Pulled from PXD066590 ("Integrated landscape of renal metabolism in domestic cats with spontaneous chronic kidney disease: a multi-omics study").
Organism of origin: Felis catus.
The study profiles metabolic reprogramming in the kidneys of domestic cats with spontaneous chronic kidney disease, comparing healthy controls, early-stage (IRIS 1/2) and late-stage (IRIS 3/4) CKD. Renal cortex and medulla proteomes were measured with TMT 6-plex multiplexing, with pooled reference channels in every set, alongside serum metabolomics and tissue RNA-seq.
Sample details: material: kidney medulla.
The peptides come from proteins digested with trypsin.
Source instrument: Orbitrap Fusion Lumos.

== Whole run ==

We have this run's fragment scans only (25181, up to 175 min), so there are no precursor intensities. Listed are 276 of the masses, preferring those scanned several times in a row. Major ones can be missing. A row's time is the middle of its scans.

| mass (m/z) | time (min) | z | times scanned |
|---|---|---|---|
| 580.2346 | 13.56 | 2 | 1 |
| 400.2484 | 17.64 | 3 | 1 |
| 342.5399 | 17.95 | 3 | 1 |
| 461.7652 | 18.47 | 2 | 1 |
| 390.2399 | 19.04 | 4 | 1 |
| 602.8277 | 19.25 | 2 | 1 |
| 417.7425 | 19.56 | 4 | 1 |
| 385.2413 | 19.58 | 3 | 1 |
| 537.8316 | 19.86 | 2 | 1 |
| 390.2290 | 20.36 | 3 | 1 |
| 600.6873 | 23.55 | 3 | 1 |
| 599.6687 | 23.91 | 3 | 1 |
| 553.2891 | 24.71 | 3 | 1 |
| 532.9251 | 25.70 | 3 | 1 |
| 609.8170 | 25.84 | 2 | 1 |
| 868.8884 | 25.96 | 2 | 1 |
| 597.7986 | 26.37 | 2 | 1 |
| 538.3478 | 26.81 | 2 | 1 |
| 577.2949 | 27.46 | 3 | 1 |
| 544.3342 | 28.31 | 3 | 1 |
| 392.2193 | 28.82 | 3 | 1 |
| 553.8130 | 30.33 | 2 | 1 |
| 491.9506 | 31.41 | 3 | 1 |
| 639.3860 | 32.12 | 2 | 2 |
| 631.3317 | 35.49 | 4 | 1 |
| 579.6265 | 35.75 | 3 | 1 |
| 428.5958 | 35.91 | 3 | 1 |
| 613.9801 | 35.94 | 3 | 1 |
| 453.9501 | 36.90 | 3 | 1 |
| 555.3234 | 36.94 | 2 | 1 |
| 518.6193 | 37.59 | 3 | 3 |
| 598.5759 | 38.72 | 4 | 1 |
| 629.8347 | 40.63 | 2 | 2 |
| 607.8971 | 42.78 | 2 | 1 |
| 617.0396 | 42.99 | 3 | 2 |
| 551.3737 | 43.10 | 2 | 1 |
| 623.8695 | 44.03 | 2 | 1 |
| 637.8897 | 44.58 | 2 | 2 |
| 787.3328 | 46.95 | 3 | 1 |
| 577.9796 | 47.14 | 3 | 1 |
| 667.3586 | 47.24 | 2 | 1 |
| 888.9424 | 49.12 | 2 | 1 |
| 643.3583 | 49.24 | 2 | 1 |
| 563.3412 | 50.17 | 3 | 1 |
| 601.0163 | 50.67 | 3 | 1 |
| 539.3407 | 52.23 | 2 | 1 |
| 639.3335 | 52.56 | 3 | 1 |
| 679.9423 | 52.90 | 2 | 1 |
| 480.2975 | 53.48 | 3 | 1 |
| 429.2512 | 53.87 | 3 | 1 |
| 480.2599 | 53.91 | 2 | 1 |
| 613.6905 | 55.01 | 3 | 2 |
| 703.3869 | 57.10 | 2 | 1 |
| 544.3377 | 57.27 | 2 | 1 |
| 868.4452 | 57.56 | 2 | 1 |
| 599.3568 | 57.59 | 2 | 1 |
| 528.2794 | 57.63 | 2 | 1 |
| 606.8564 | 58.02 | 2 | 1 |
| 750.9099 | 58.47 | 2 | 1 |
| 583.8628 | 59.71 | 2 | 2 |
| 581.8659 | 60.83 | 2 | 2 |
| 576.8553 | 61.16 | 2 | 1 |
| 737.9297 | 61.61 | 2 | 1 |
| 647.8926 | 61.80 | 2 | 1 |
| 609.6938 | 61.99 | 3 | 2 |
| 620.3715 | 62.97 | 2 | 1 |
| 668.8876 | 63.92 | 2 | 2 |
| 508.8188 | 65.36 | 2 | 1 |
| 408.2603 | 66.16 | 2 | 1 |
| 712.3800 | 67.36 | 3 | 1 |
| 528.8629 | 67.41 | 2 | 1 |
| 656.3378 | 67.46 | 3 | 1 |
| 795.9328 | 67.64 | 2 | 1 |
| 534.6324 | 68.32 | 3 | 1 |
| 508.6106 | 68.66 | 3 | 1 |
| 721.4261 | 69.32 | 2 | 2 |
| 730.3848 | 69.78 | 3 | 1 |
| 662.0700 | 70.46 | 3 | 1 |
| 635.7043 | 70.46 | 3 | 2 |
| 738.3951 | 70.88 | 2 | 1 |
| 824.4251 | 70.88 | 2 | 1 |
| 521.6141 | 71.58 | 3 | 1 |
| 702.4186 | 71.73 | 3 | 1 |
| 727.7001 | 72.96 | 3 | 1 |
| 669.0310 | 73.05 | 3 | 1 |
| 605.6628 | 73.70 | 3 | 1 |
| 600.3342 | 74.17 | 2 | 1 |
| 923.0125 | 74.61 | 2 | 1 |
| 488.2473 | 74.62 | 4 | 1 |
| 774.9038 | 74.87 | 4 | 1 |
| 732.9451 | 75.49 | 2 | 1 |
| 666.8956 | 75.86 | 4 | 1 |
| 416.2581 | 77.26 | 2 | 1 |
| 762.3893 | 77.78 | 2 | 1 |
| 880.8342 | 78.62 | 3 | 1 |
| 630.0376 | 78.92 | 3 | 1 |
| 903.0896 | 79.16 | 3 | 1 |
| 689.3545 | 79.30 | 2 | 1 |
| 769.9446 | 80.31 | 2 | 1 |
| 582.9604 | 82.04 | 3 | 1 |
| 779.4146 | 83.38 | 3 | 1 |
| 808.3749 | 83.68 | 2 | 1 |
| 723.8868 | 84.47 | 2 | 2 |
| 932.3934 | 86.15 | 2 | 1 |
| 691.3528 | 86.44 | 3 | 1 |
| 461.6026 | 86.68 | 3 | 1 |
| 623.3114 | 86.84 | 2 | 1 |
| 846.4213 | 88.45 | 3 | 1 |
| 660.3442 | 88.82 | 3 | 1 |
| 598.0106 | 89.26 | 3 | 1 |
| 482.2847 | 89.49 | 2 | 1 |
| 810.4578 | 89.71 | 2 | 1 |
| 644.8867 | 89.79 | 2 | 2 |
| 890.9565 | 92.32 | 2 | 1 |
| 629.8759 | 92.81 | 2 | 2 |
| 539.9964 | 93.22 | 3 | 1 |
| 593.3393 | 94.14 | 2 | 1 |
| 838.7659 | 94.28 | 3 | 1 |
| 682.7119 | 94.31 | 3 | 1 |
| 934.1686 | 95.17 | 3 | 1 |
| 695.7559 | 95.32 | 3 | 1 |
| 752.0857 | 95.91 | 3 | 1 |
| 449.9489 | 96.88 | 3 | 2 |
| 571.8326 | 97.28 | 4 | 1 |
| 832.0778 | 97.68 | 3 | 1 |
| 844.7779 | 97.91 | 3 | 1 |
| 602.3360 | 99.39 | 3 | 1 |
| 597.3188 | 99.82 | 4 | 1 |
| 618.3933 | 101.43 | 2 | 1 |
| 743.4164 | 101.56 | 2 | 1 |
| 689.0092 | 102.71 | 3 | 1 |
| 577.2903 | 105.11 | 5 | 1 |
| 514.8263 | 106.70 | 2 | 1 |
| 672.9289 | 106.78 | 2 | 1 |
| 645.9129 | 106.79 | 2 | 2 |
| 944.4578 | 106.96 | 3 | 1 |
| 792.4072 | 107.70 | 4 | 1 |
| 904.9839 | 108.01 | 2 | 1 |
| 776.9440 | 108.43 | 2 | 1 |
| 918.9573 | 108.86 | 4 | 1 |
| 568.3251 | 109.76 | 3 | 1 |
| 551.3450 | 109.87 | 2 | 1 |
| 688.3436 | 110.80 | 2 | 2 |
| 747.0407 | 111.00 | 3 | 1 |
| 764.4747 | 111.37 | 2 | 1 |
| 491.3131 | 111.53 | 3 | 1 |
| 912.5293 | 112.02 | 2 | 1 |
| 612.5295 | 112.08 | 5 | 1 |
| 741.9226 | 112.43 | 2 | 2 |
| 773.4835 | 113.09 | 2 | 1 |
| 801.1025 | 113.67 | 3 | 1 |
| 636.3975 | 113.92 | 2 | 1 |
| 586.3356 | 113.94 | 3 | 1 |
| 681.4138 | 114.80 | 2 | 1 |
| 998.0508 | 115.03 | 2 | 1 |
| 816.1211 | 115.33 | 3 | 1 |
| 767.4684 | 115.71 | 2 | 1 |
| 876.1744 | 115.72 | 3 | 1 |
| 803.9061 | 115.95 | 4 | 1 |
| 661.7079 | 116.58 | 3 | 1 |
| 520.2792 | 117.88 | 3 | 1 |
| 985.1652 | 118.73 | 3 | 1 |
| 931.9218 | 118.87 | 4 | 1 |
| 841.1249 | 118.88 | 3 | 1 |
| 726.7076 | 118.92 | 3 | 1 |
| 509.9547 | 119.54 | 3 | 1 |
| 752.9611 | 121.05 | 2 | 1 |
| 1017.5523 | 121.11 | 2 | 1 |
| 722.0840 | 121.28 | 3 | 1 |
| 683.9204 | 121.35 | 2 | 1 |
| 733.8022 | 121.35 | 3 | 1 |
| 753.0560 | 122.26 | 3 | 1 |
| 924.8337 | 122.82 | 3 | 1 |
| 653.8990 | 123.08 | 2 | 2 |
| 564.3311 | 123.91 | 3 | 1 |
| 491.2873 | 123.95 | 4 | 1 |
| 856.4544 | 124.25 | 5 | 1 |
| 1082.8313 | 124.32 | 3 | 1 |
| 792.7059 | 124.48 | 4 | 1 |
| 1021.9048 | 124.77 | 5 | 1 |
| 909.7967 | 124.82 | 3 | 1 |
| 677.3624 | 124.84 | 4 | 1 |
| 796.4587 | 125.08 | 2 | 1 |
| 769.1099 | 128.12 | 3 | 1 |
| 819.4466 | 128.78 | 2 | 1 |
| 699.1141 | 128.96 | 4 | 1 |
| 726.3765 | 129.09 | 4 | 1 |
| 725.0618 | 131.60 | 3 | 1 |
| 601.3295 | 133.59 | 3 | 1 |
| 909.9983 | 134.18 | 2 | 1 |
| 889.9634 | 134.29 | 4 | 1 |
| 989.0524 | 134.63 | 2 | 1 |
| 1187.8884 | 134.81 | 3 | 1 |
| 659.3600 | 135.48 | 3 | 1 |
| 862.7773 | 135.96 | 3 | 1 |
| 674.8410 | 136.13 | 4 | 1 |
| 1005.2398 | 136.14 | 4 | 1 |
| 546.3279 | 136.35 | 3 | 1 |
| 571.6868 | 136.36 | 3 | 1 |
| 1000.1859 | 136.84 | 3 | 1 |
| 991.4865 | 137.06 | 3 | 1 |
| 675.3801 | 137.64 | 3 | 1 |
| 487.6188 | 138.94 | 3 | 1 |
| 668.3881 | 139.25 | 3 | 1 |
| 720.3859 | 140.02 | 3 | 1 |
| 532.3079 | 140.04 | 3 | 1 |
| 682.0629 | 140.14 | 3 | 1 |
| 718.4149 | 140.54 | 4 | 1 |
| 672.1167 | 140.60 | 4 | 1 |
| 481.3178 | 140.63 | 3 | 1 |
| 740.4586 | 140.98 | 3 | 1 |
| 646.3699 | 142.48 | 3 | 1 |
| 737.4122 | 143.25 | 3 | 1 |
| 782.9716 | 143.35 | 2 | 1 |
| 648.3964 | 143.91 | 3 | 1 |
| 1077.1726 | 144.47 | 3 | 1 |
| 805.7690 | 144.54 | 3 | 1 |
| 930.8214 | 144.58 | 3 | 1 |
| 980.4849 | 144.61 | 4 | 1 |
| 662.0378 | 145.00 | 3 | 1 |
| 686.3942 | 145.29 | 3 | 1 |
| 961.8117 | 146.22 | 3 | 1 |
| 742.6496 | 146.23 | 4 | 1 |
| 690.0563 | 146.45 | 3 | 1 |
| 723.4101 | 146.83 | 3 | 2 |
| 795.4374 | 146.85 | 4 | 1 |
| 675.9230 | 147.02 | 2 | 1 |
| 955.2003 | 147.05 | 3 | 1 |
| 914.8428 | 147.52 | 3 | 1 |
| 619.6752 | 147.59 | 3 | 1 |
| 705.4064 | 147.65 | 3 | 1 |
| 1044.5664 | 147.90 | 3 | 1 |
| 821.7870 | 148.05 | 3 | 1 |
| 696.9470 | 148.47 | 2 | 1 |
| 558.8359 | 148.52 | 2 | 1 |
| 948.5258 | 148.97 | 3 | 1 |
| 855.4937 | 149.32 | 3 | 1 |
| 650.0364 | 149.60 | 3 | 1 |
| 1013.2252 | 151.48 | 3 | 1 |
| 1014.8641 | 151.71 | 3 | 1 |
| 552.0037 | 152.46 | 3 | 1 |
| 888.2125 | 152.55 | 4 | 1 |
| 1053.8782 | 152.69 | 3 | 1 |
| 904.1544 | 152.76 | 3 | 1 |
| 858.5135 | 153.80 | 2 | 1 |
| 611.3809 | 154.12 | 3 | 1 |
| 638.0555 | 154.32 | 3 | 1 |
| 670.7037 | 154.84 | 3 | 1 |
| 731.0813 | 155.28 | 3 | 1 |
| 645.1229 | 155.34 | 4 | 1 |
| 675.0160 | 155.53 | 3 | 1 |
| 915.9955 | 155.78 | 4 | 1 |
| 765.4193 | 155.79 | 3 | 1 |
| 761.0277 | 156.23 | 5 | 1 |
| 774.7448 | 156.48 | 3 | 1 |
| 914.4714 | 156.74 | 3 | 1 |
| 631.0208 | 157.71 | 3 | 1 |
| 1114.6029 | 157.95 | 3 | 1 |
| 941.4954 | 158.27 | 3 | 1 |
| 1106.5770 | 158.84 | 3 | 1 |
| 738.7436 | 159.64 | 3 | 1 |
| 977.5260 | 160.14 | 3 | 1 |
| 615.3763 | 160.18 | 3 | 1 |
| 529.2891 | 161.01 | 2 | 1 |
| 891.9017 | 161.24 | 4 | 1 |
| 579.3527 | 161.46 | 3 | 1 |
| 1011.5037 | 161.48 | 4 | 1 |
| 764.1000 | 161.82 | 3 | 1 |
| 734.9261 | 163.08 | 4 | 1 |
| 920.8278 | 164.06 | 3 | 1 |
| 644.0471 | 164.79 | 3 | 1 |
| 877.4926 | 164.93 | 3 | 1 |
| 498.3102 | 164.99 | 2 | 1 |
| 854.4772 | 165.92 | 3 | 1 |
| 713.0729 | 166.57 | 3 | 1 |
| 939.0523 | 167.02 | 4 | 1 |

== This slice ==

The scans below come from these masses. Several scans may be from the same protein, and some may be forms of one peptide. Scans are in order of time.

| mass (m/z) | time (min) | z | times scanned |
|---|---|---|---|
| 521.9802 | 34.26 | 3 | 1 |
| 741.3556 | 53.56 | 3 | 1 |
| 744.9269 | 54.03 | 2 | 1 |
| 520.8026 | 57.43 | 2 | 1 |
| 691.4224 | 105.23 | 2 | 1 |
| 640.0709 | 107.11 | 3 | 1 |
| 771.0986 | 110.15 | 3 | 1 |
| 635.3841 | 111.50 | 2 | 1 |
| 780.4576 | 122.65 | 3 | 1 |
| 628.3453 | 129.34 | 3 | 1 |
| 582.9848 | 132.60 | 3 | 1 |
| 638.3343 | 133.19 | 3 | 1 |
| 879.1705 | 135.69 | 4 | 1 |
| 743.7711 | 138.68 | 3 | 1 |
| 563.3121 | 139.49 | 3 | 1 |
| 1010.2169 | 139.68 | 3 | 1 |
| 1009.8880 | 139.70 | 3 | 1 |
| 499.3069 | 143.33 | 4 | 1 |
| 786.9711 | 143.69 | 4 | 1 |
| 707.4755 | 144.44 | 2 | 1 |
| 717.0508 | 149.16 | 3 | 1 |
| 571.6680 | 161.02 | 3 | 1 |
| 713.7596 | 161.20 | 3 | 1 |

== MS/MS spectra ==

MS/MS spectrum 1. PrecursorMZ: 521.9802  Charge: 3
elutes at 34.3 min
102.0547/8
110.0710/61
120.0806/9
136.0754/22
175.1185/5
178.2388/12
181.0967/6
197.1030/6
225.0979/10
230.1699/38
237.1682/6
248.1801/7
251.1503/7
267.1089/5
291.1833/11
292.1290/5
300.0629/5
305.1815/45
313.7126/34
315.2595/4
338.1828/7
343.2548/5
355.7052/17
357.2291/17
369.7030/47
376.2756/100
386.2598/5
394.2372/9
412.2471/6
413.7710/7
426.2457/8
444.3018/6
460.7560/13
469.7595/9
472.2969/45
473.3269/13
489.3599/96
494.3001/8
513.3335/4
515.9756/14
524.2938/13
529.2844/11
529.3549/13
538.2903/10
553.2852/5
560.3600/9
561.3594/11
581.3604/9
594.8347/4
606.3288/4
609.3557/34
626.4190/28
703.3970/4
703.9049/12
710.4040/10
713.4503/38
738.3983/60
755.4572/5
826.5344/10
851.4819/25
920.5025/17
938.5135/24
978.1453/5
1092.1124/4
Ion assignments: Imm-E 102.0547, Imm-H 110.0710, int. SH-CO 197.1030, int. SH 225.0979, tag ion 230.1699, int. HL 251.1503, int. EH 267.1089, b3(2+) 305.1815, y3(2+) 313.7126, a1 315.2595, int. ISH 338.1828, b1 343.2548, y4(2+) 357.2291, b4(2+) 369.7030, y1 376.2756, y5(2+) 413.7710, b5(2+) 426.2457, a2 444.3018, b6-H2O(2+) 460.7560, b6(2+) 469.7595, b2 472.2969, y2 489.3599, p-H2O(3+) 515.9756, b7-H2O(2+) 529.2844, b7(2+) 538.2903, a3 581.3604, b8(2+) 594.8347, b3 609.3557, y3 626.4190, a4 710.4040, y4 713.4503, b4 738.3983, y5 826.5344, b5 851.4819, b6-H2O 920.5025, b6 938.5135
Suggested sequence: (+229.16)-LEHEISHLK(+229.16) (prob. 0.99)
From: Nucleoprotein TPR (TPR, A0ABI7WAT2)

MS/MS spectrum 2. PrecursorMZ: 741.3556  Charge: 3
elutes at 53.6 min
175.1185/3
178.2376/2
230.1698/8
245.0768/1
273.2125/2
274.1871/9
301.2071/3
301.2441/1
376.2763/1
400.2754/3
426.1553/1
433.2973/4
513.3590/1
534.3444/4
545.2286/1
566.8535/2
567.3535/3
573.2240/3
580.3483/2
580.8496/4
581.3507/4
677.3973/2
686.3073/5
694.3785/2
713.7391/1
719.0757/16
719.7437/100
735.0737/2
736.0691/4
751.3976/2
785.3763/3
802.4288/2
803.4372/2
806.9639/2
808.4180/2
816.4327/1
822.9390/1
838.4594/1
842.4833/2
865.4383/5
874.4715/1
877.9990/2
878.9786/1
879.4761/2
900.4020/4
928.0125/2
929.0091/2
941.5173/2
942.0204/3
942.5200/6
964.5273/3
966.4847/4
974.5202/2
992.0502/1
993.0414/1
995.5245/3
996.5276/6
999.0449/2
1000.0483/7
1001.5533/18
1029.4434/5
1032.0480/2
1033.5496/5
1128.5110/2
Ion assignments: tag ion 230.1698, y1 376.2763, b4 426.1553, y2 433.2973, y3 534.3444, a5 545.2286, b5 573.2240, b6 686.3073, y4 694.3785, y5 751.3976, b7 785.3763, y6 808.4180, y7 865.4383, b8 900.4020, y8 966.4847, b9 1029.4434, b10 1128.5110
Suggested sequence: HGC(+57.02)AFLVDEVQTGGGC(+57.02)TGK(+229.16) (prob. 0.99)
From: 4-aminobutyrate aminotransferase, mitochondrial (ABAT, A0ABI7WQ92)

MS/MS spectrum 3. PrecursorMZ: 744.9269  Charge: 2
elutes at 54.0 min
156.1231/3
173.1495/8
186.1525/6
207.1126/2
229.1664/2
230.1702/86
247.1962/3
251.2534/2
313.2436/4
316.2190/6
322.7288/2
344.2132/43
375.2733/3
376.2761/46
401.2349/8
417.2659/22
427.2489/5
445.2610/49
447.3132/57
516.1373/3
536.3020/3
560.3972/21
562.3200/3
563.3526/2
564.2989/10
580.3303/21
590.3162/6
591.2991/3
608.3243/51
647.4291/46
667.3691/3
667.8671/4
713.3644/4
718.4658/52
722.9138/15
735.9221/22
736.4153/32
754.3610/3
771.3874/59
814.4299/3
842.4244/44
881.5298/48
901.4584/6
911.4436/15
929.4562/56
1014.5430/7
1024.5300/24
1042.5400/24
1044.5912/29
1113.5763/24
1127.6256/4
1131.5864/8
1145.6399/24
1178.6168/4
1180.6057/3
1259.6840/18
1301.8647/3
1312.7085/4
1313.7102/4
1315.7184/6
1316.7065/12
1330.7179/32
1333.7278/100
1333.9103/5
Ion assignments: tag ion 230.1702, a1 316.2190, b1 344.2132, y1 376.2761, a2 417.2659, b2-H2O 427.2489, b2 445.2610, y2 447.3132, y3 560.3972, a3 580.3303, b3-H2O 590.3162, b3-NH3 591.2991, b3 608.3243, y4 647.4291, y5 718.4658, p-H2O(2+) 735.9221, p-NH3(2+) 736.4153, b4-NH3 754.3610, b4 771.3874, a5 814.4299, b5 842.4244, y6 881.5298, a6 901.4584, b6-H2O 911.4436, b6 929.4562, a7 1014.5430, b7-H2O 1024.5300, b7 1042.5400, y7 1044.5912, b8 1113.5763, y8-H2O 1127.6256, y8 1145.6399
Suggested sequence: (+229.16)-NTYYASIAK(+229.16) (prob. 0.99)
From: Medium-chain specific acyl-CoA dehydrogenase, mitochondrial (ALDH1A3, A0ABI7Y1A1)

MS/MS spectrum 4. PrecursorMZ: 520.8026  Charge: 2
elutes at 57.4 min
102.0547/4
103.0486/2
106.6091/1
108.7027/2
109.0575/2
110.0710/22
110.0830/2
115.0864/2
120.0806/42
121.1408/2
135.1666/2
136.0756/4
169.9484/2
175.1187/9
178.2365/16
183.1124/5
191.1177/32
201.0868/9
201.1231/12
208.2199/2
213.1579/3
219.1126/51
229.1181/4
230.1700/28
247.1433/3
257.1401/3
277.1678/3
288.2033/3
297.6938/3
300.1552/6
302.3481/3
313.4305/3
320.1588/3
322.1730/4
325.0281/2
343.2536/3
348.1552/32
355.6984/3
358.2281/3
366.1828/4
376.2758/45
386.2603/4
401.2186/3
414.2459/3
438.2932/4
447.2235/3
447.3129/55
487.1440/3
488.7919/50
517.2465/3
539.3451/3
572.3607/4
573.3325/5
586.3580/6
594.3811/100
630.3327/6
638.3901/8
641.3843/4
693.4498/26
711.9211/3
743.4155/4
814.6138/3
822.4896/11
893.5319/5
Ion assignments: Imm-E 102.0547, Imm-F 120.0806, a2 191.1177, int. AE 201.0868, int. EV-CO 201.1231, b2 219.1126, int. EV 229.1181, tag ion 230.1700, int. VF 247.1433, int. AEV 300.1552, a3 320.1588, b3 348.1552, y1 376.2758, b4 447.2235, y2 447.3129, y3 594.3811, y4 693.4498, y5 822.4896, y6 893.5319
Suggested sequence: FAEVFAK(+229.16) (prob. 0.99)
From: Alpha-methylacyl-CoA racemase (SLC45A2, A0ABI7Y157)

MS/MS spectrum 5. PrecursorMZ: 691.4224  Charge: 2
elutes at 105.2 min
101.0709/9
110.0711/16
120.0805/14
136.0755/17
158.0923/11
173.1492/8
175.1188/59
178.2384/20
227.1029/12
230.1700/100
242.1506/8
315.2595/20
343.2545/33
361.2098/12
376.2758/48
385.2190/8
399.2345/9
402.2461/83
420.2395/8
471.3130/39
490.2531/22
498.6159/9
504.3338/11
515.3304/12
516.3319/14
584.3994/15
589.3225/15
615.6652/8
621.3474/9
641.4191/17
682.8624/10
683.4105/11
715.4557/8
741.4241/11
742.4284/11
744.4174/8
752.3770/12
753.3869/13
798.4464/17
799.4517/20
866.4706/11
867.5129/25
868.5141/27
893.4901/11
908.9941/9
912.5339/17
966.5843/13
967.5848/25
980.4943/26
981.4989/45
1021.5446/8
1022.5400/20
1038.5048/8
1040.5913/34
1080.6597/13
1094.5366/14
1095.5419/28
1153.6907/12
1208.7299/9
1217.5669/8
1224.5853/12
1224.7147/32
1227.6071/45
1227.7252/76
Ion assignments: Imm-Q 101.0709, y1-NH3 158.0923, y1 175.1188, tag ion 230.1700, a1 315.2595, b1 343.2545, y3-NH3 399.2345, b2 471.3130, y4 515.3304, b3 584.3994, b4 641.4191, y6 741.4241, y7 798.4464, b6 867.5129, b6 isotope 868.5141, b7 966.5843
Suggested sequence: (+229.16)-LQLGPEVLQR (prob. 0.99)
From: Alpha-methylacyl-CoA racemase (SLC45A2, A0ABI7Y157)

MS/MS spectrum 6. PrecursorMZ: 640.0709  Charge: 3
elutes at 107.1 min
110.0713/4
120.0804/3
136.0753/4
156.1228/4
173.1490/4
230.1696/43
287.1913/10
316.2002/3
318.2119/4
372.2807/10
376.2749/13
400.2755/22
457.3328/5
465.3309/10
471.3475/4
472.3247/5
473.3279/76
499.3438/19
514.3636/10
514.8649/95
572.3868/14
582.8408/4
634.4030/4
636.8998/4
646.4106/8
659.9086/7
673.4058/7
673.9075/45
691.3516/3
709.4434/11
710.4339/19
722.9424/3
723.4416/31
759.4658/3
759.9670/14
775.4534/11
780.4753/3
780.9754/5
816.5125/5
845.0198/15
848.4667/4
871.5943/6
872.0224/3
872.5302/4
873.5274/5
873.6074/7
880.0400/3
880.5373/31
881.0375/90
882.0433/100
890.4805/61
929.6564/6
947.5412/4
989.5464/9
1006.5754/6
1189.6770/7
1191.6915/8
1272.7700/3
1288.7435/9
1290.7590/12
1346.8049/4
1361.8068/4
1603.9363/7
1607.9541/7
Ion assignments: Imm-F 120.0804, tag ion 230.1696, b1 287.1913, a2 372.2807, y1 376.2749, b2 400.2755, int. VK(+229.16) 457.3328, y4(2+) 465.3309, a3 471.3475, y2 473.3279, b3 499.3438, y5(2+) 514.8649, y7(2+) 636.8998, b4 646.4106, b8(2+) 673.9075, y8(2+) 710.4339, b9(2+) 723.4416, y9(2+) 759.9670, b5 775.4534, y10(2+) 816.5125, b6 890.4805, y4 929.6564, b7 989.5464, b8 1346.8049
Suggested sequence: (+229.16)-GIVFEDVK(+229.16)VPK(+229.16) (prob. 0.99)
From: Medium-chain specific acyl-CoA dehydrogenase, mitochondrial (ALDH1A3, A0ABI7Y1A1)

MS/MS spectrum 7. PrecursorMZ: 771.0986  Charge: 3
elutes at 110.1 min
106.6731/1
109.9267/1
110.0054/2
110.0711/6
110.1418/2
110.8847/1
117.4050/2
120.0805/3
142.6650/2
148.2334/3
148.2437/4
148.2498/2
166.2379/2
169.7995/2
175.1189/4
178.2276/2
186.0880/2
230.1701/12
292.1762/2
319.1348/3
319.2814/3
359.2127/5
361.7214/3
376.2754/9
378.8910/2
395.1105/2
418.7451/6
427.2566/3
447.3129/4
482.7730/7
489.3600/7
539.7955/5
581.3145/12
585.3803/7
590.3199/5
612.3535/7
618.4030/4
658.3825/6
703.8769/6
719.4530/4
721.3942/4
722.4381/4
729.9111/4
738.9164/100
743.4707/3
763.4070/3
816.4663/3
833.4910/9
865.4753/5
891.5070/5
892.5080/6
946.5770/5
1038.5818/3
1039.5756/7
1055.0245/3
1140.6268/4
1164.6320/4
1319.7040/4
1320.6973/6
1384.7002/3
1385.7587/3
Ion assignments: Imm-H 110.0711, tag ion 230.1701, b1 359.2127, b4(2+) 361.7214, y1 376.2754, b5(2+) 418.7451, b6(2+) 482.7730, y2 489.3600, b7(2+) 539.7955, b8-H2O(2+) 581.3145, b3 585.3803, b8(2+) 590.3199, y3 618.4030, y4 719.4530, b4 722.4381, y5-NH3 816.4663, y5 833.4910, y6 946.5770
Suggested sequence: (+229.16)-ELLHNQNTWLNTELK(+229.16) (prob. 0.99)
From: Nucleoprotein TPR (TPR, A0ABI7WAT2)

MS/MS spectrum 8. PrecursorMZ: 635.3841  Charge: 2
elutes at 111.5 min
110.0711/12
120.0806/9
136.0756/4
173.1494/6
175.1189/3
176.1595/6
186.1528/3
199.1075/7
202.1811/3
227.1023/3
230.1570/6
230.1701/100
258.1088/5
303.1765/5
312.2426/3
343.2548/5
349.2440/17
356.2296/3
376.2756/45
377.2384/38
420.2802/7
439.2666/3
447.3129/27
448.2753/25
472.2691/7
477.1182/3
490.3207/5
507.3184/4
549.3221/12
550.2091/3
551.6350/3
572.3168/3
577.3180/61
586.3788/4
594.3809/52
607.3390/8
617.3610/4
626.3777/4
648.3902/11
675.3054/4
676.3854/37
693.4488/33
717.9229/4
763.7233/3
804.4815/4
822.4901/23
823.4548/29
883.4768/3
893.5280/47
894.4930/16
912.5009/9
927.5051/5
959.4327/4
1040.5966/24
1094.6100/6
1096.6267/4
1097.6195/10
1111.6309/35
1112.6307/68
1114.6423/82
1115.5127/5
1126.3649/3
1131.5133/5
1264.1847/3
Relative to scan 4, the neutral mass is about 229.16 Da heavier. The peaks in common include that scan's y1, y2, y3, y4, y5 and y6. Moved by the same mass: scan 4's b2 to 448.2753, b3 to 577.3180, b4 to 676.3854.
Ion assignments: Imm-F 120.0806, tag ion 230.1701, a1 349.2440, y1 376.2756, b1 377.2384, a2 420.2802, y2 447.3129, b2 448.2753, a3 549.3221, b3 577.3180, y3 594.3809, p-H2O(2+) 626.3777, a4 648.3902, b4 676.3854, y4 693.4488, y5-H2O 804.4815, y5 822.4901, b5 823.4548, y6 893.5280, b6 894.4930
Suggested sequence: (+229.16)-FAEVFAK(+229.16) (prob. 0.99)
From: Alpha-methylacyl-CoA racemase (SLC45A2, A0ABI7Y157)

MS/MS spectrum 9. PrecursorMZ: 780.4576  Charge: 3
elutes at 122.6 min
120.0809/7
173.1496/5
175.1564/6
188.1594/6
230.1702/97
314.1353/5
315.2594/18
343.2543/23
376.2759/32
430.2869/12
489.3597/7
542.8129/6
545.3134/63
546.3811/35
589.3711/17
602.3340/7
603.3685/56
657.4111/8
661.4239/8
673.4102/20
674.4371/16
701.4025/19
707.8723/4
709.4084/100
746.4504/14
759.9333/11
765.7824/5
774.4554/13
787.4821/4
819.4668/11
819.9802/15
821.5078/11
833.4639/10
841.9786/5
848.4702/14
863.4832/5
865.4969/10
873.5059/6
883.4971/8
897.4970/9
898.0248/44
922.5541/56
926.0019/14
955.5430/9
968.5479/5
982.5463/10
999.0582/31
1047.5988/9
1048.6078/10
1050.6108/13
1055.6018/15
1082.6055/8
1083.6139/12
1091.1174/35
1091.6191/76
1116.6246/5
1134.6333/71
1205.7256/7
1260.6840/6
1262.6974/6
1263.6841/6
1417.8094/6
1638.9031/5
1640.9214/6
Ion assignments: Imm-F 120.0809, tag ion 230.1702, int. PDT 314.1353, a1 315.2594, b1 343.2543, y1 376.2759, b2 430.2869, y2 489.3597, b3 545.3134, y3 546.3811, b4 602.3340, b7(2+) 603.3685, y4-NH3 657.4111, int. GVFK(+229.16) 661.4239, a5 673.4102, y4 674.4371, b5 701.4025, b9(2+) 709.4084, y9(2+) 746.4504, b10(2+) 759.9333, p-H2O(3+) 774.4554, y10(2+) 819.9802, y5 821.5078, b11(2+) 833.4639, b6 848.4702, b12(2+) 897.4970, y12(2+) 898.0248, y6 922.5541, b13(2+) 926.0019, y13(2+) 955.5430, b14(2+) 982.5463, y14(2+) 999.0582, y8-H2O 1116.6246, y8 1134.6333, b7 1205.7256, b9 1417.8094
Suggested sequence: (+229.16)-LSDGVFK(+229.16)PDTFQGLK(+229.16) (prob. 0.99)
From: LRRNT domain-containing protein (PRELP, A0ABI7XYS0)

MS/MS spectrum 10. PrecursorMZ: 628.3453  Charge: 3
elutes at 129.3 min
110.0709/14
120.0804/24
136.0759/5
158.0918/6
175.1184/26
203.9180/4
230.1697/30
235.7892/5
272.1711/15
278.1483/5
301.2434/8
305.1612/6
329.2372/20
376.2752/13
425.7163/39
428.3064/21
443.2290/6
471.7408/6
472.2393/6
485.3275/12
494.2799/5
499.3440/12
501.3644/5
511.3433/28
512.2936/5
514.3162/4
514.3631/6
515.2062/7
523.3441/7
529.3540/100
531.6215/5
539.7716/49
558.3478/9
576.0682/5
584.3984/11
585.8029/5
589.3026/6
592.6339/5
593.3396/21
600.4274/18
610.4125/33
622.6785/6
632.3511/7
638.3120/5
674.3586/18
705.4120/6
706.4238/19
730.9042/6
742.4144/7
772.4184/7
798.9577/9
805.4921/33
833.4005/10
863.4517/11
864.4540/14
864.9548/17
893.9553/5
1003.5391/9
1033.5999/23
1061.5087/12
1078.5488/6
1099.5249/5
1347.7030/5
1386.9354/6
Ion assignments: Imm-F 120.0804, Imm-Y 136.0759, y1-NH3 158.0918, y1 175.1184, tag ion 230.1697, y2-NH3 305.1612, b5(2+) 425.7163, b7(2+) 539.7716, b8(2+) 589.3026, y5 593.3396, b10(2+) 674.3586, y6 706.4238, b11(2+) 730.9042, b12-H2O(2+) 772.4184, y7 805.4921, b5-NH3 833.4005, y9 1033.5999, b7-NH3 1061.5087, b10 1347.7030
Suggested sequence: (+229.16)-YGREDLDVLGLTFR (prob. 0.99)
From: Beta-arrestin-1 (ARRB1, A0ABI8A6F0)

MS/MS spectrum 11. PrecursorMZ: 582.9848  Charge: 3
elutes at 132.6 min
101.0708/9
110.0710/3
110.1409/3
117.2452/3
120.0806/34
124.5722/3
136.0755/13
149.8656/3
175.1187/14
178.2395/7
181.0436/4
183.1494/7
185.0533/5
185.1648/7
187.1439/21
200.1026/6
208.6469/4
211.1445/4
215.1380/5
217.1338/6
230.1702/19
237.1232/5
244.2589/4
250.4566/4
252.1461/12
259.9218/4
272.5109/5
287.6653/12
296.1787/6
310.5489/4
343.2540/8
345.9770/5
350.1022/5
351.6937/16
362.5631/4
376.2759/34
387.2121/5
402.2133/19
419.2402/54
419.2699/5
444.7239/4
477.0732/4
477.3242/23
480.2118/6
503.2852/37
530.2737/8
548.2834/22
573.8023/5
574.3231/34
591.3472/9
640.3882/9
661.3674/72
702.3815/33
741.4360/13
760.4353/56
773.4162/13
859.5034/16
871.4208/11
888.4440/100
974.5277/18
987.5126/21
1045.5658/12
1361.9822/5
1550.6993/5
Ion assignments: Imm-Q 101.0708, Imm-F 120.0806, y1 175.1187, int. AQ 200.1026, tag ion 230.1702, b1 343.2540, y3-NH3 402.2133, y3 419.2402, b2 503.2852, y4-H2O 530.2737, y4 548.2834, b3 574.3231, y5 661.3674, b4 702.3815, y6 760.4353, b5 773.4162, y7 859.5034, b6-NH3 871.4208, b6 888.4440, y8 974.5277, b7 987.5126, y9 1045.5658
Suggested sequence: (+229.16)-LC(+57.02)AQADVVLEPFR (prob. 0.99)
From: Alpha-methylacyl-CoA racemase (SLC45A2, A0ABI7Y157)

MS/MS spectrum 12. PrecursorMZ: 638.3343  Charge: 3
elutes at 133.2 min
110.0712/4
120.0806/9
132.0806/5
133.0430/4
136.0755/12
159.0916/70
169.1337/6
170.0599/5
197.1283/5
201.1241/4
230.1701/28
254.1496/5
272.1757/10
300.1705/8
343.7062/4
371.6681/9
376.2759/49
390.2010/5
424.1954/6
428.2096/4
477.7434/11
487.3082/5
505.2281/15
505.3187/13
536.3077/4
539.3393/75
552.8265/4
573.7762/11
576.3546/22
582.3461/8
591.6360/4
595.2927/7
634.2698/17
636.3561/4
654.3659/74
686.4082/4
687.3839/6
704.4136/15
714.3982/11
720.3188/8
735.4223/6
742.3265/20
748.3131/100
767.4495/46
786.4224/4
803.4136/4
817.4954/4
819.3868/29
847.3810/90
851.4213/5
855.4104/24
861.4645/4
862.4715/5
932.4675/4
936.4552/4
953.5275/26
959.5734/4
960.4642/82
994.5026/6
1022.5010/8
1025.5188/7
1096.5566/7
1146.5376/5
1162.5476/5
Ion assignments: Imm-C(cam) 133.0430, Imm-Y 136.0755, Imm-W 159.0916, tag ion 230.1701, int. LW-CO 272.1757, int. LW 300.1705, y1 376.2759, b1 390.2010, b2 505.2281, y2 539.3393, b3 634.2698, y3-H2O 636.3561, y3 654.3659, a4 720.3188, b4 748.3131, y4 767.4495, a5 819.3868, b5 847.3810, a6 932.4675, y5 953.5275, b6 960.4642, b7 1146.5376
Suggested sequence: (+229.16)-C(+57.02)DENVLWLDYK(+229.16) (prob. 0.99)
From: Pyruvate kinase PKM (PKM, P11979)

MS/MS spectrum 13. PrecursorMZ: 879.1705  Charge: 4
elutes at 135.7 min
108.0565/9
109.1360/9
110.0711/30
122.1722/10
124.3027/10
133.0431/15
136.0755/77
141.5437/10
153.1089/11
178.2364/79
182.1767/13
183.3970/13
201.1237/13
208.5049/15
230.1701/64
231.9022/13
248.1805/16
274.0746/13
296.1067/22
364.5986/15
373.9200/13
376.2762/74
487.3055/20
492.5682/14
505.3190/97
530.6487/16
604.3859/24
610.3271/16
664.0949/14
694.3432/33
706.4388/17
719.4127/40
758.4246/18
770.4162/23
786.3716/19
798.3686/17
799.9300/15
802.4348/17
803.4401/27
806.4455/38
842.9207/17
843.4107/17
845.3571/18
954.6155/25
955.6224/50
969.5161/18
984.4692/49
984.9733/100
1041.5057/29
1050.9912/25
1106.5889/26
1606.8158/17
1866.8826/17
Ion assignments: -
Suggested sequence: unassigned

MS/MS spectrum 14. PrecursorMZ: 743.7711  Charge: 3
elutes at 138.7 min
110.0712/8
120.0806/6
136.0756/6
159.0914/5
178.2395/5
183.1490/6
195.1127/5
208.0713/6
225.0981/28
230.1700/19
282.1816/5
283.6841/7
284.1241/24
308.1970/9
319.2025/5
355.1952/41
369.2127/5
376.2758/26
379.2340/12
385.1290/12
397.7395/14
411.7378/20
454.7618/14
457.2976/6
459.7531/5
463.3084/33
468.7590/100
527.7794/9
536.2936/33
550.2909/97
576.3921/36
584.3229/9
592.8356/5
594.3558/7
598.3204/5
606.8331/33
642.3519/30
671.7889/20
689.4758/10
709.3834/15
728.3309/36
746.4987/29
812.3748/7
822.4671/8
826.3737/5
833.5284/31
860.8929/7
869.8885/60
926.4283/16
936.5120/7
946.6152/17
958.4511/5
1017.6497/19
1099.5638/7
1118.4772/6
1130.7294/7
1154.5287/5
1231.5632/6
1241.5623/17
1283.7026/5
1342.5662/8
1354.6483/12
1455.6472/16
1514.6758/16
Ion assignments: Imm-H 110.0712, Imm-Y 136.0756, tag ion 230.1700, b5(2+) 355.1952, y1 376.2758, b6(2+) 411.7378, b3 457.2976, b7-H2O(2+) 459.7531, y2 463.3084, b7(2+) 468.7590, b8(2+) 550.2909, y3 576.3921, b4 594.3558, b9-NH3(2+) 598.3204, b9(2+) 606.8331, b10(2+) 642.3519, y4 689.4758, b5 709.3834, y5 746.4987, b6 822.4671, y6 833.5284, b7 936.5120, y7 946.6152, y8 1017.6497, b8 1099.5638, y9 1130.7294, b10 1283.7026
Suggested sequence: (+229.16)-VAGHDINYLALSGILSK(+229.16) (prob. 0.99)
From: Alpha-methylacyl-CoA racemase (SLC45A2, A0ABI7Y157)

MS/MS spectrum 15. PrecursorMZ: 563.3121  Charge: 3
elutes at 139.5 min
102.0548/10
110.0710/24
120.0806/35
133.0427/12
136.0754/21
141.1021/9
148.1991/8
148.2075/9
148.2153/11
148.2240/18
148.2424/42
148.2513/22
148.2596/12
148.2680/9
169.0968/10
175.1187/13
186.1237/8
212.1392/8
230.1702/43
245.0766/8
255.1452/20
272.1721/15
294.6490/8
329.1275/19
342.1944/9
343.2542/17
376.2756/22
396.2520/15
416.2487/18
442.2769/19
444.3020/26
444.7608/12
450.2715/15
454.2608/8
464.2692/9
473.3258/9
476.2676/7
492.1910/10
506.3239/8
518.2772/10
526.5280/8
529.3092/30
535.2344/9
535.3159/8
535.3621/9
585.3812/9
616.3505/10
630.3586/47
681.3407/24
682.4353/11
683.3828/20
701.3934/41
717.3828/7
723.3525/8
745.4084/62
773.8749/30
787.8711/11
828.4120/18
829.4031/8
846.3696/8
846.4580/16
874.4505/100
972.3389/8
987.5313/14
Ion assignments: Imm-E 102.0548, y1 175.1187, tag ion 230.1702, y2-NH3 255.1452, y2 272.1721, y7-H2O(2+) 342.1944, b1 343.2542, y4 442.2769, b2 444.3020, y5 529.3092, y6 630.3586, y7-H2O 683.3828, y7 701.3934, b4 745.4084, a5 846.4580, b5 874.4505, b6 987.5313
Suggested sequence: (+229.16)-ITWDELATSGLPR (prob. 0.99)
From: Short chain dehydrogenase/reductase family 39U member 1 (SDR39U1, A0ABI7Y8B1)

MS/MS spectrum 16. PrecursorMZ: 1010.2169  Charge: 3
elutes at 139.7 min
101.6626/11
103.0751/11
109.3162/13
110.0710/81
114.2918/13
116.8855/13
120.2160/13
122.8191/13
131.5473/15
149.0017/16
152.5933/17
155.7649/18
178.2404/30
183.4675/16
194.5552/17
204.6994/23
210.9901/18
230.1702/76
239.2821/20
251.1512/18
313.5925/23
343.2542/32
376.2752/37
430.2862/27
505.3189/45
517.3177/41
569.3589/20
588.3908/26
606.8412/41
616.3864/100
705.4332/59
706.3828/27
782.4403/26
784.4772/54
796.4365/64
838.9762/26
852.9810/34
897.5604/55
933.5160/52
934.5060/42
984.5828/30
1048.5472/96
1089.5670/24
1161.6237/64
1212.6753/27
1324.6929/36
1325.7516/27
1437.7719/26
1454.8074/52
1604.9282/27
Ion assignments: Imm-H 110.0710, tag ion 230.1702, int. HL 251.1512, b1 343.2542, y1 376.2752, b2 430.2862, y2 505.3189, b3 517.3177, a4 588.3908, b4 616.3864, y4 705.4332, b6 784.4772, b13(2+) 796.4365, b14(2+) 852.9810, b7 897.5604, y6 933.5160, b15(2+) 934.5060, b8 984.5828, y7 1048.5472, y8 1161.6237, b10 1212.6753, y9 1324.6929, b11 1325.7516, y10 1437.7719, b12 1454.8074
Suggested sequence: (+229.16)-ISSVPAISNNLEHLYLN(+0.98)NNSIEK(+229.16) (prob. 0.95)
From: LRRNT domain-containing protein (PRELP, A0ABI7XYS0)

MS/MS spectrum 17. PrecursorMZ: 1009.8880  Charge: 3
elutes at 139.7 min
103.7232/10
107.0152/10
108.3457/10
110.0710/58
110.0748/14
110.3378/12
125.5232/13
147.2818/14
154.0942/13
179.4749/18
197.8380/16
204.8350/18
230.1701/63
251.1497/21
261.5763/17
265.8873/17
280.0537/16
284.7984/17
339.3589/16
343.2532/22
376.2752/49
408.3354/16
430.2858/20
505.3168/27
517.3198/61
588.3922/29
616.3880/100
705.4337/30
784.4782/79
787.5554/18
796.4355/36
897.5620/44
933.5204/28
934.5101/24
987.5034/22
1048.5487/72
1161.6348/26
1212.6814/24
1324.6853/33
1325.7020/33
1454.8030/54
Compared with scan 16, this peptide measures about 0.99 Da lighter. Recurring here: scan 16's b10, b12, b13(2+), b15(2+), y1, y2, y4 and y6.
Ion assignments: Imm-H 110.0710, tag ion 230.1701, int. HL 251.1497, b1 343.2532, y1 376.2752, b2 430.2858, y2 505.3168, b3 517.3198, a4 588.3922, b4 616.3880, y4 705.4337, b6 784.4782, b13(2+) 796.4355, b7 897.5620, y6 933.5204, b15(2+) 934.5101, b10 1212.6814, b12 1454.8030
Suggested sequence: (+229.16)-ISSVPAISNNLEHLYLNNNSIEK(+229.16) (prob. 0.99)
From: LRRNT domain-containing protein (PRELP, A0ABI7XYS0)

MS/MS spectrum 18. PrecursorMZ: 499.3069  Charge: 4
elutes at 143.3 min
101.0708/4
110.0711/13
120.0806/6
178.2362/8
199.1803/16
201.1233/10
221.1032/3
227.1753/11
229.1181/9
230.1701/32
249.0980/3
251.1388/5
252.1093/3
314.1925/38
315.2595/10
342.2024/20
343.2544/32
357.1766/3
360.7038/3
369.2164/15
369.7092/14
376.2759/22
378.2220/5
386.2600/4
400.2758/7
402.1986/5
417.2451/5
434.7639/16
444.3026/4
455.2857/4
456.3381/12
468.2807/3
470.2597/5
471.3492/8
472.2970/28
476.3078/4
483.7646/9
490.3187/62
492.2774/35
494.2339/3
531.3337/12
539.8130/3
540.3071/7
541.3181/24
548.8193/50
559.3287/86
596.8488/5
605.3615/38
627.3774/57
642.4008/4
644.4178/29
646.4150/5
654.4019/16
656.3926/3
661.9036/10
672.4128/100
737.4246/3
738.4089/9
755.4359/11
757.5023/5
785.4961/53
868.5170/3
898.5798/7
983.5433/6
Ion assignments: Imm-Q 101.0708, Imm-H 110.0711, int. LL-CO 199.1803, int. SL 201.1233, int. LL 227.1753, int. LD 229.1181, tag ion 230.1701, int. HN 252.1093, y3(2+) 314.1925, a1 315.2595, int. LLD 342.2024, b1 343.2544, int. DLQ 357.1766, y4-NH3(2+) 369.7092, y1 376.2759, y4(2+) 378.2220, y5(2+) 434.7639, a2 444.3026, int. LLLD 455.2857, int. LDLQ 470.2597, b2 472.2970, y6-NH3(2+) 483.7646, y2 490.3187, y6(2+) 492.2774, int. DLQH 494.2339, a3 531.3337, y7-H2O(2+) 539.8130, y7-NH3(2+) 540.3071, b3-H2O 541.3181, y7(2+) 548.8193, b3 559.3287, y8-NH3(2+) 596.8488, y8(2+) 605.3615, y3 627.3774, a4 644.4178, b4-H2O 654.4019, y9(2+) 661.9036, b4 672.4128, y4-H2O 737.4246, y4-NH3 738.4089, y4 755.4359, a5 757.5023, b5 785.4961, y5 868.5170, b6 898.5798, y6 983.5433
Suggested sequence: (+229.16)-LESLLLLDLQHNK(+229.16) (prob. 0.99)
From: LRRNT domain-containing protein (PRELP, A0ABI7XYS0)

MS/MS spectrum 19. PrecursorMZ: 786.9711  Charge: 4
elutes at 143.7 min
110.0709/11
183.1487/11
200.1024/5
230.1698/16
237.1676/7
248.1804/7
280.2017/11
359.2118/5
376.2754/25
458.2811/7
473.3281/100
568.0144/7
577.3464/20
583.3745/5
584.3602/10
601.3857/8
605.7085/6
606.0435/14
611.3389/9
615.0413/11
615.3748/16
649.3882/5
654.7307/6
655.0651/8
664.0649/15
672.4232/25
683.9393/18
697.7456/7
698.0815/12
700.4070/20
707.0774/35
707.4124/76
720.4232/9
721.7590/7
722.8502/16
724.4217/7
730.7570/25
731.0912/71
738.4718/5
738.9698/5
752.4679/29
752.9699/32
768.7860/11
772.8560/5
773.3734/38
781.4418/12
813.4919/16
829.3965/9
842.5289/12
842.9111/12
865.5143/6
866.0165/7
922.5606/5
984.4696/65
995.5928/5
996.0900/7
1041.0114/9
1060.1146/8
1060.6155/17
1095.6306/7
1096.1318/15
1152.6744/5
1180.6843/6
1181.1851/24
Ion assignments: Imm-H 110.0709, int. AQ 200.1024, tag ion 230.1698, y2(2+) 237.1676, b1 359.2118, y1 376.2754, b2 458.2811, y2 473.3281, b11(3+) 577.3464, y3-H2O 583.3745, y3-NH3 584.3602, y3 601.3857, b12(3+) 615.0413, b12(3+) isotope 615.3748, b13(3+) 664.0649, y4 672.4232, b8(2+) 683.9393, b4 700.4070, b14(3+) 707.0774, b14(3+) isotope 707.4124, b15(3+) 730.7570, b9(2+) 752.4679, b9(2+) isotope 752.9699, b5 813.4919, y6 842.5289, b11(2+) 865.5143, b11(2+) isotope 866.0165, b13(2+) 995.5928, b13(2+) isotope 996.0900, b14(2+) 1060.1146, b14(2+) isotope 1060.6155, b15(2+) 1095.6306, b15(2+) isotope 1096.1318, b17(2+) 1180.6843
Suggested sequence: (+229.16)-EVIELPVK(+229.16)HPELFEALGIAQPK(+229.16) (prob. 0.99)
From: Proteasome 26S subunit, ATPase 5 (PSMC5, A0ABI7XDB5)

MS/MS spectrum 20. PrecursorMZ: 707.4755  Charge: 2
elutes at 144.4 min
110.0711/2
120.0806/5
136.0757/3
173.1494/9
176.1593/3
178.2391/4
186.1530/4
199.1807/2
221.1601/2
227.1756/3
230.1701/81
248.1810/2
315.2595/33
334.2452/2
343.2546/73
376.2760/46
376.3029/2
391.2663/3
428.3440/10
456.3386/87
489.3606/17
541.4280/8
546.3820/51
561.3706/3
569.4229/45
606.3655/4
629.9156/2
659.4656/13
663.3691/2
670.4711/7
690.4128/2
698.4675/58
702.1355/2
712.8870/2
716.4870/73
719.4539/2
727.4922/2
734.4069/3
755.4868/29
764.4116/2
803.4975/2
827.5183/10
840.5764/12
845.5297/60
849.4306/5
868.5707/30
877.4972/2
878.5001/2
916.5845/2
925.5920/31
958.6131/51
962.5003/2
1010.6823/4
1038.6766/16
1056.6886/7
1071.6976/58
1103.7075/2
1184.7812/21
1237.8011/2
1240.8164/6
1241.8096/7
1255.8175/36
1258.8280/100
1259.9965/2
Ion assignments: int. LI-CO 199.1807, int. LI 227.1756, tag ion 230.1701, a1 315.2595, b1 343.2546, y1 376.2760, a2 428.3440, b2 456.3386, y2 489.3606, a3 541.4280, y3 546.3820, b3 569.4229, y4 659.4656, a4 670.4711, b4 698.4675, y5 716.4870, a5 727.4922, b5 755.4868, y6-H2O 827.5183, a6 840.5764, y6 845.5297, b6 868.5707, b7 925.5920, y7 958.6131, a8 1010.6823, b8 1038.6766, y8 1071.6976
Suggested sequence: (+229.16)-LLIEGLGLK(+229.16) (prob. 0.99)
From: Alpha-methylacyl-CoA racemase (SLC45A2, A0ABI7Y157)

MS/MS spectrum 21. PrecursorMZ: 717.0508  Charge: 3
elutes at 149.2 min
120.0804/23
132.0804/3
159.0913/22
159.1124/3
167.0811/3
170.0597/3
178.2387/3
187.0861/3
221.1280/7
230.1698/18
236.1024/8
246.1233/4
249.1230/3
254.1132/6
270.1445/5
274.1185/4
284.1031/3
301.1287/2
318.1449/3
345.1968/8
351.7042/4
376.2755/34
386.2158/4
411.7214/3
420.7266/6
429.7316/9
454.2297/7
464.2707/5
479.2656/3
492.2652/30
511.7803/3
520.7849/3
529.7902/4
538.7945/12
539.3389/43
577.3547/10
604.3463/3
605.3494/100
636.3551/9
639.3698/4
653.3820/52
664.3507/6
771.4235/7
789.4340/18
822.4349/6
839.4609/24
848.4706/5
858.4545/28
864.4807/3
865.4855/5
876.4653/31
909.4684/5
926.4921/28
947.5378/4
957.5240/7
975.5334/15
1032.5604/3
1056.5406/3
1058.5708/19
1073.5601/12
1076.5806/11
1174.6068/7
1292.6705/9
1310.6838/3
Ion assignments: Imm-F 120.0804, Imm-W 159.0913, int. TF-CO 221.1280, tag ion 230.1698, int. SW-CO 246.1233, int. TF 249.1230, int. SW 274.1185, int. WN 301.1287, b1 345.1968, y1 376.2755, y4-NH3(2+) 411.7214, a2 464.2707, b2 492.2652, y2 539.3389, a3 577.3547, b3 605.3494, y3-NH3 636.3551, y3 653.3820, b5-H2O 771.4235, b5 789.4340, y4-NH3 822.4349, y4 839.4609, a6 848.4706, b6-H2O 858.4545, b6 876.4653, y5-NH3 909.4684, y5 926.4921, a7 947.5378, b7-H2O 957.5240, b7 975.5334, y6-NH3 1056.5406, b8-H2O 1058.5708, y6 1073.5601, b8 1076.5806, y7 1174.6068, b10-H2O 1292.6705, b10 1310.6838
Suggested sequence: (+229.16)-DFLPSSVTFSWNYK(+229.16) (prob. 0.99)
From: Ig-like domain-containing protein (A0ABI7Y275)

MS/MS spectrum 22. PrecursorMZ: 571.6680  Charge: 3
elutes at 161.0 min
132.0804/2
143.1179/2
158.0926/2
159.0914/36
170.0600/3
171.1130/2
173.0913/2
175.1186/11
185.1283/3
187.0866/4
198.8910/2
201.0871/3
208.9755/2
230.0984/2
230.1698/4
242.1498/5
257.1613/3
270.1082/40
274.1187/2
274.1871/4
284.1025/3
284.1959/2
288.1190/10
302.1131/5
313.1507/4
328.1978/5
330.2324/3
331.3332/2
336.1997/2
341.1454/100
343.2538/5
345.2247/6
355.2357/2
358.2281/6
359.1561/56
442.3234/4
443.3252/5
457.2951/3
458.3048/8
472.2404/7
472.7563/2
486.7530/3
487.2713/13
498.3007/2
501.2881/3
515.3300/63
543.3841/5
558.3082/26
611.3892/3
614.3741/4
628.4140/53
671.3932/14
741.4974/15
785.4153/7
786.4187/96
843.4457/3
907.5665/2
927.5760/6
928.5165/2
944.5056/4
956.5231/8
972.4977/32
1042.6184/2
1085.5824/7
Ion assignments: int. LG-CO 143.1179, y1-NH3 158.0926, Imm-W 159.0914, int. LG 171.1130, int. EA-CO 173.0913, y1 175.1186, int. AI 185.1283, int. EA 201.0871, tag ion 230.1698, int. GLA 242.1498, y2-NH3 257.1613, int. DW-CO 274.1187, y2 274.1871, int. LLG 284.1959, int. DW 302.1131, y3-NH3 328.1978, a1 330.2324, y3 345.2247, int. LGLA 355.2357, b1 358.2281, y4 458.3048, b2 487.2713, y5-NH3 498.3007, y5 515.3300, b3 558.3082, y6-NH3 611.3892, y6 628.4140, b4 671.3932, y7 741.4974, b5 786.4187, y8 927.5760, a6 944.5056, b6 972.4977, b7 1085.5824
Suggested sequence: (+229.16)-QEAIDWLLGLAVR (prob. 0.99)
From: RNA transcription, translation and transport factor protein (RTRAF, A0ABI7WF16)

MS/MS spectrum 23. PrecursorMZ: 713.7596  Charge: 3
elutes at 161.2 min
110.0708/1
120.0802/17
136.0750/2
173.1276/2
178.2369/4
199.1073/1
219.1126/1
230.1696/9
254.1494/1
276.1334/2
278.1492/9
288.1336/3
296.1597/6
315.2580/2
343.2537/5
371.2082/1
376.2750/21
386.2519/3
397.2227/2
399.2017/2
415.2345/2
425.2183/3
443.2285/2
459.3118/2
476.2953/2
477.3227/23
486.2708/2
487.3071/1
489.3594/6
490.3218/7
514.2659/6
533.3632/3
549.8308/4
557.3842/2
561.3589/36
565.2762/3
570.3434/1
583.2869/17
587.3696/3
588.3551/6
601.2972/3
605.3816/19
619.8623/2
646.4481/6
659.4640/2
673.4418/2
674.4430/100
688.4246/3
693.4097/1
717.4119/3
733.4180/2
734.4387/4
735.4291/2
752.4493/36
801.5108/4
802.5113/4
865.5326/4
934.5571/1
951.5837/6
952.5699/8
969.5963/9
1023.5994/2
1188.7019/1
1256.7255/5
Ion assignments: Imm-F 120.0802, int. PT 199.1073, int. FA 219.1126, tag ion 230.1696, int. FQ 276.1334, int. PPT-H2O 278.1492, int. PPT 296.1597, a1 315.2580, b1 343.2537, y1 376.2750, int. PPTF 443.2285, y2-H2O 459.3118, y2 477.3227, b2 490.3218, int. PPTFA 514.2659, a3 533.3632, b3 561.3589, y3-H2O 587.3696, y3-NH3 588.3551, int. PPTFAS 601.2972, y3 605.3816, a4 646.4481, b4 674.4430, y11(2+) 733.4180, y4-H2O 734.4387, y4-NH3 735.4291, y4 752.4493, y5 865.5326, y6-H2O 934.5571, b7-H2O 951.5837, y6 952.5699, b7 969.5963, y7 1023.5994, b10-H2O 1256.7255
Suggested sequence: (+229.16)-IFAIPPTFASIFQTK(+229.16) (prob. 0.99)
From: Ig-like domain-containing protein (A0ABI7Y275)

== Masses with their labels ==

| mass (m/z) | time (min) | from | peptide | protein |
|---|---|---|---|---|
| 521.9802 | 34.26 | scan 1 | (+229.16)-LEHEISHLK(+229.16) | TPR |
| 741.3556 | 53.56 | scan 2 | HGC(+57.02)AFLVDEVQTGGGC(+57.02)TGK(+229.16) | ABAT |
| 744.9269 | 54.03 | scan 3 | (+229.16)-NTYYASIAK(+229.16) | ALDH1A3 |
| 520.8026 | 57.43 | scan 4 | FAEVFAK(+229.16) | SLC45A2 |
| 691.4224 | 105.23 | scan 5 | (+229.16)-LQLGPEVLQR | SLC45A2 |
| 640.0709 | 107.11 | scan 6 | (+229.16)-GIVFEDVK(+229.16)VPK(+229.16) | ALDH1A3 |
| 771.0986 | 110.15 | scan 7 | (+229.16)-ELLHNQNTWLNTELK(+229.16) | TPR |
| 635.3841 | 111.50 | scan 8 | (+229.16)-FAEVFAK(+229.16) | SLC45A2 |
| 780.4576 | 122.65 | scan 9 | (+229.16)-LSDGVFK(+229.16)PDTFQGLK(+229.16) | PRELP |
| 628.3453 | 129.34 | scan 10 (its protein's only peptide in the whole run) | (+229.16)-YGREDLDVLGLTFR | ARRB1 (rests on one peptide) |
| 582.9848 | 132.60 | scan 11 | (+229.16)-LC(+57.02)AQADVVLEPFR | SLC45A2 |
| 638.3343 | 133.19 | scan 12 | (+229.16)-C(+57.02)DENVLWLDYK(+229.16) | PKM |
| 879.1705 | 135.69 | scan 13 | no label | - |
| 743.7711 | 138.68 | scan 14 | (+229.16)-VAGHDINYLALSGILSK(+229.16) | SLC45A2 |
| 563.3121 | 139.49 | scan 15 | (+229.16)-ITWDELATSGLPR | SDR39U1 |
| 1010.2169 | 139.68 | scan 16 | (+229.16)-ISSVPAISNNLEHLYLN(+0.98)NNSIEK(+229.16) | PRELP |
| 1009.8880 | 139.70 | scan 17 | (+229.16)-ISSVPAISNNLEHLYLNNNSIEK(+229.16) | PRELP |
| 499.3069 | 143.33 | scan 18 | (+229.16)-LESLLLLDLQHNK(+229.16) | PRELP |
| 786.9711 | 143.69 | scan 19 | (+229.16)-EVIELPVK(+229.16)HPELFEALGIAQPK(+229.16) | PSMC5 |
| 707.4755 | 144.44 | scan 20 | (+229.16)-LLIEGLGLK(+229.16) | SLC45A2 |
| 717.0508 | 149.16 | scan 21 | (+229.16)-DFLPSSVTFSWNYK(+229.16) | Ig-like domain-containing protein (A0ABI7Y275) |
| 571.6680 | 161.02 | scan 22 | (+229.16)-QEAIDWLLGLAVR | RTRAF |
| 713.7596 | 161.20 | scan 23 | (+229.16)-IFAIPPTFASIFQTK(+229.16) | Ig-like domain-containing protein (A0ABI7Y275) |

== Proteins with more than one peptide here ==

- Scans 1 and 7: 2 peptides of Nucleoprotein TPR (TPR, A0ABI7WAT2). These scans cover residues 324-338 and 980-988 of its 2498 residues.
- Scans 3 and 6: 2 peptides of Medium-chain specific acyl-CoA dehydrogenase, mitochondrial (ALDH1A3, A0ABI7Y1A1). These scans cover residues 309-319 and 410-418 of its 481 residues.
- Scans 4, 5, 8, 11, 14 and 20: 5 peptides of Alpha-methylacyl-CoA racemase (SLC45A2, A0ABI7Y157). These scans cover residues 69-81, 88-97, 119-135, 243-251 and 271-277 of its 362 residues.
- Scans 9, 16, 17 and 18: 3 peptides of LRRNT domain-containing protein (PRELP, A0ABI7XYS0). These scans cover residues 191-218 and 300-322 of its 379 residues.
- Scans 21 and 23: 2 peptides of Ig-like domain-containing protein (A0ABI7Y275). These scans cover residues 7-20 and 202-216 of its 256 residues.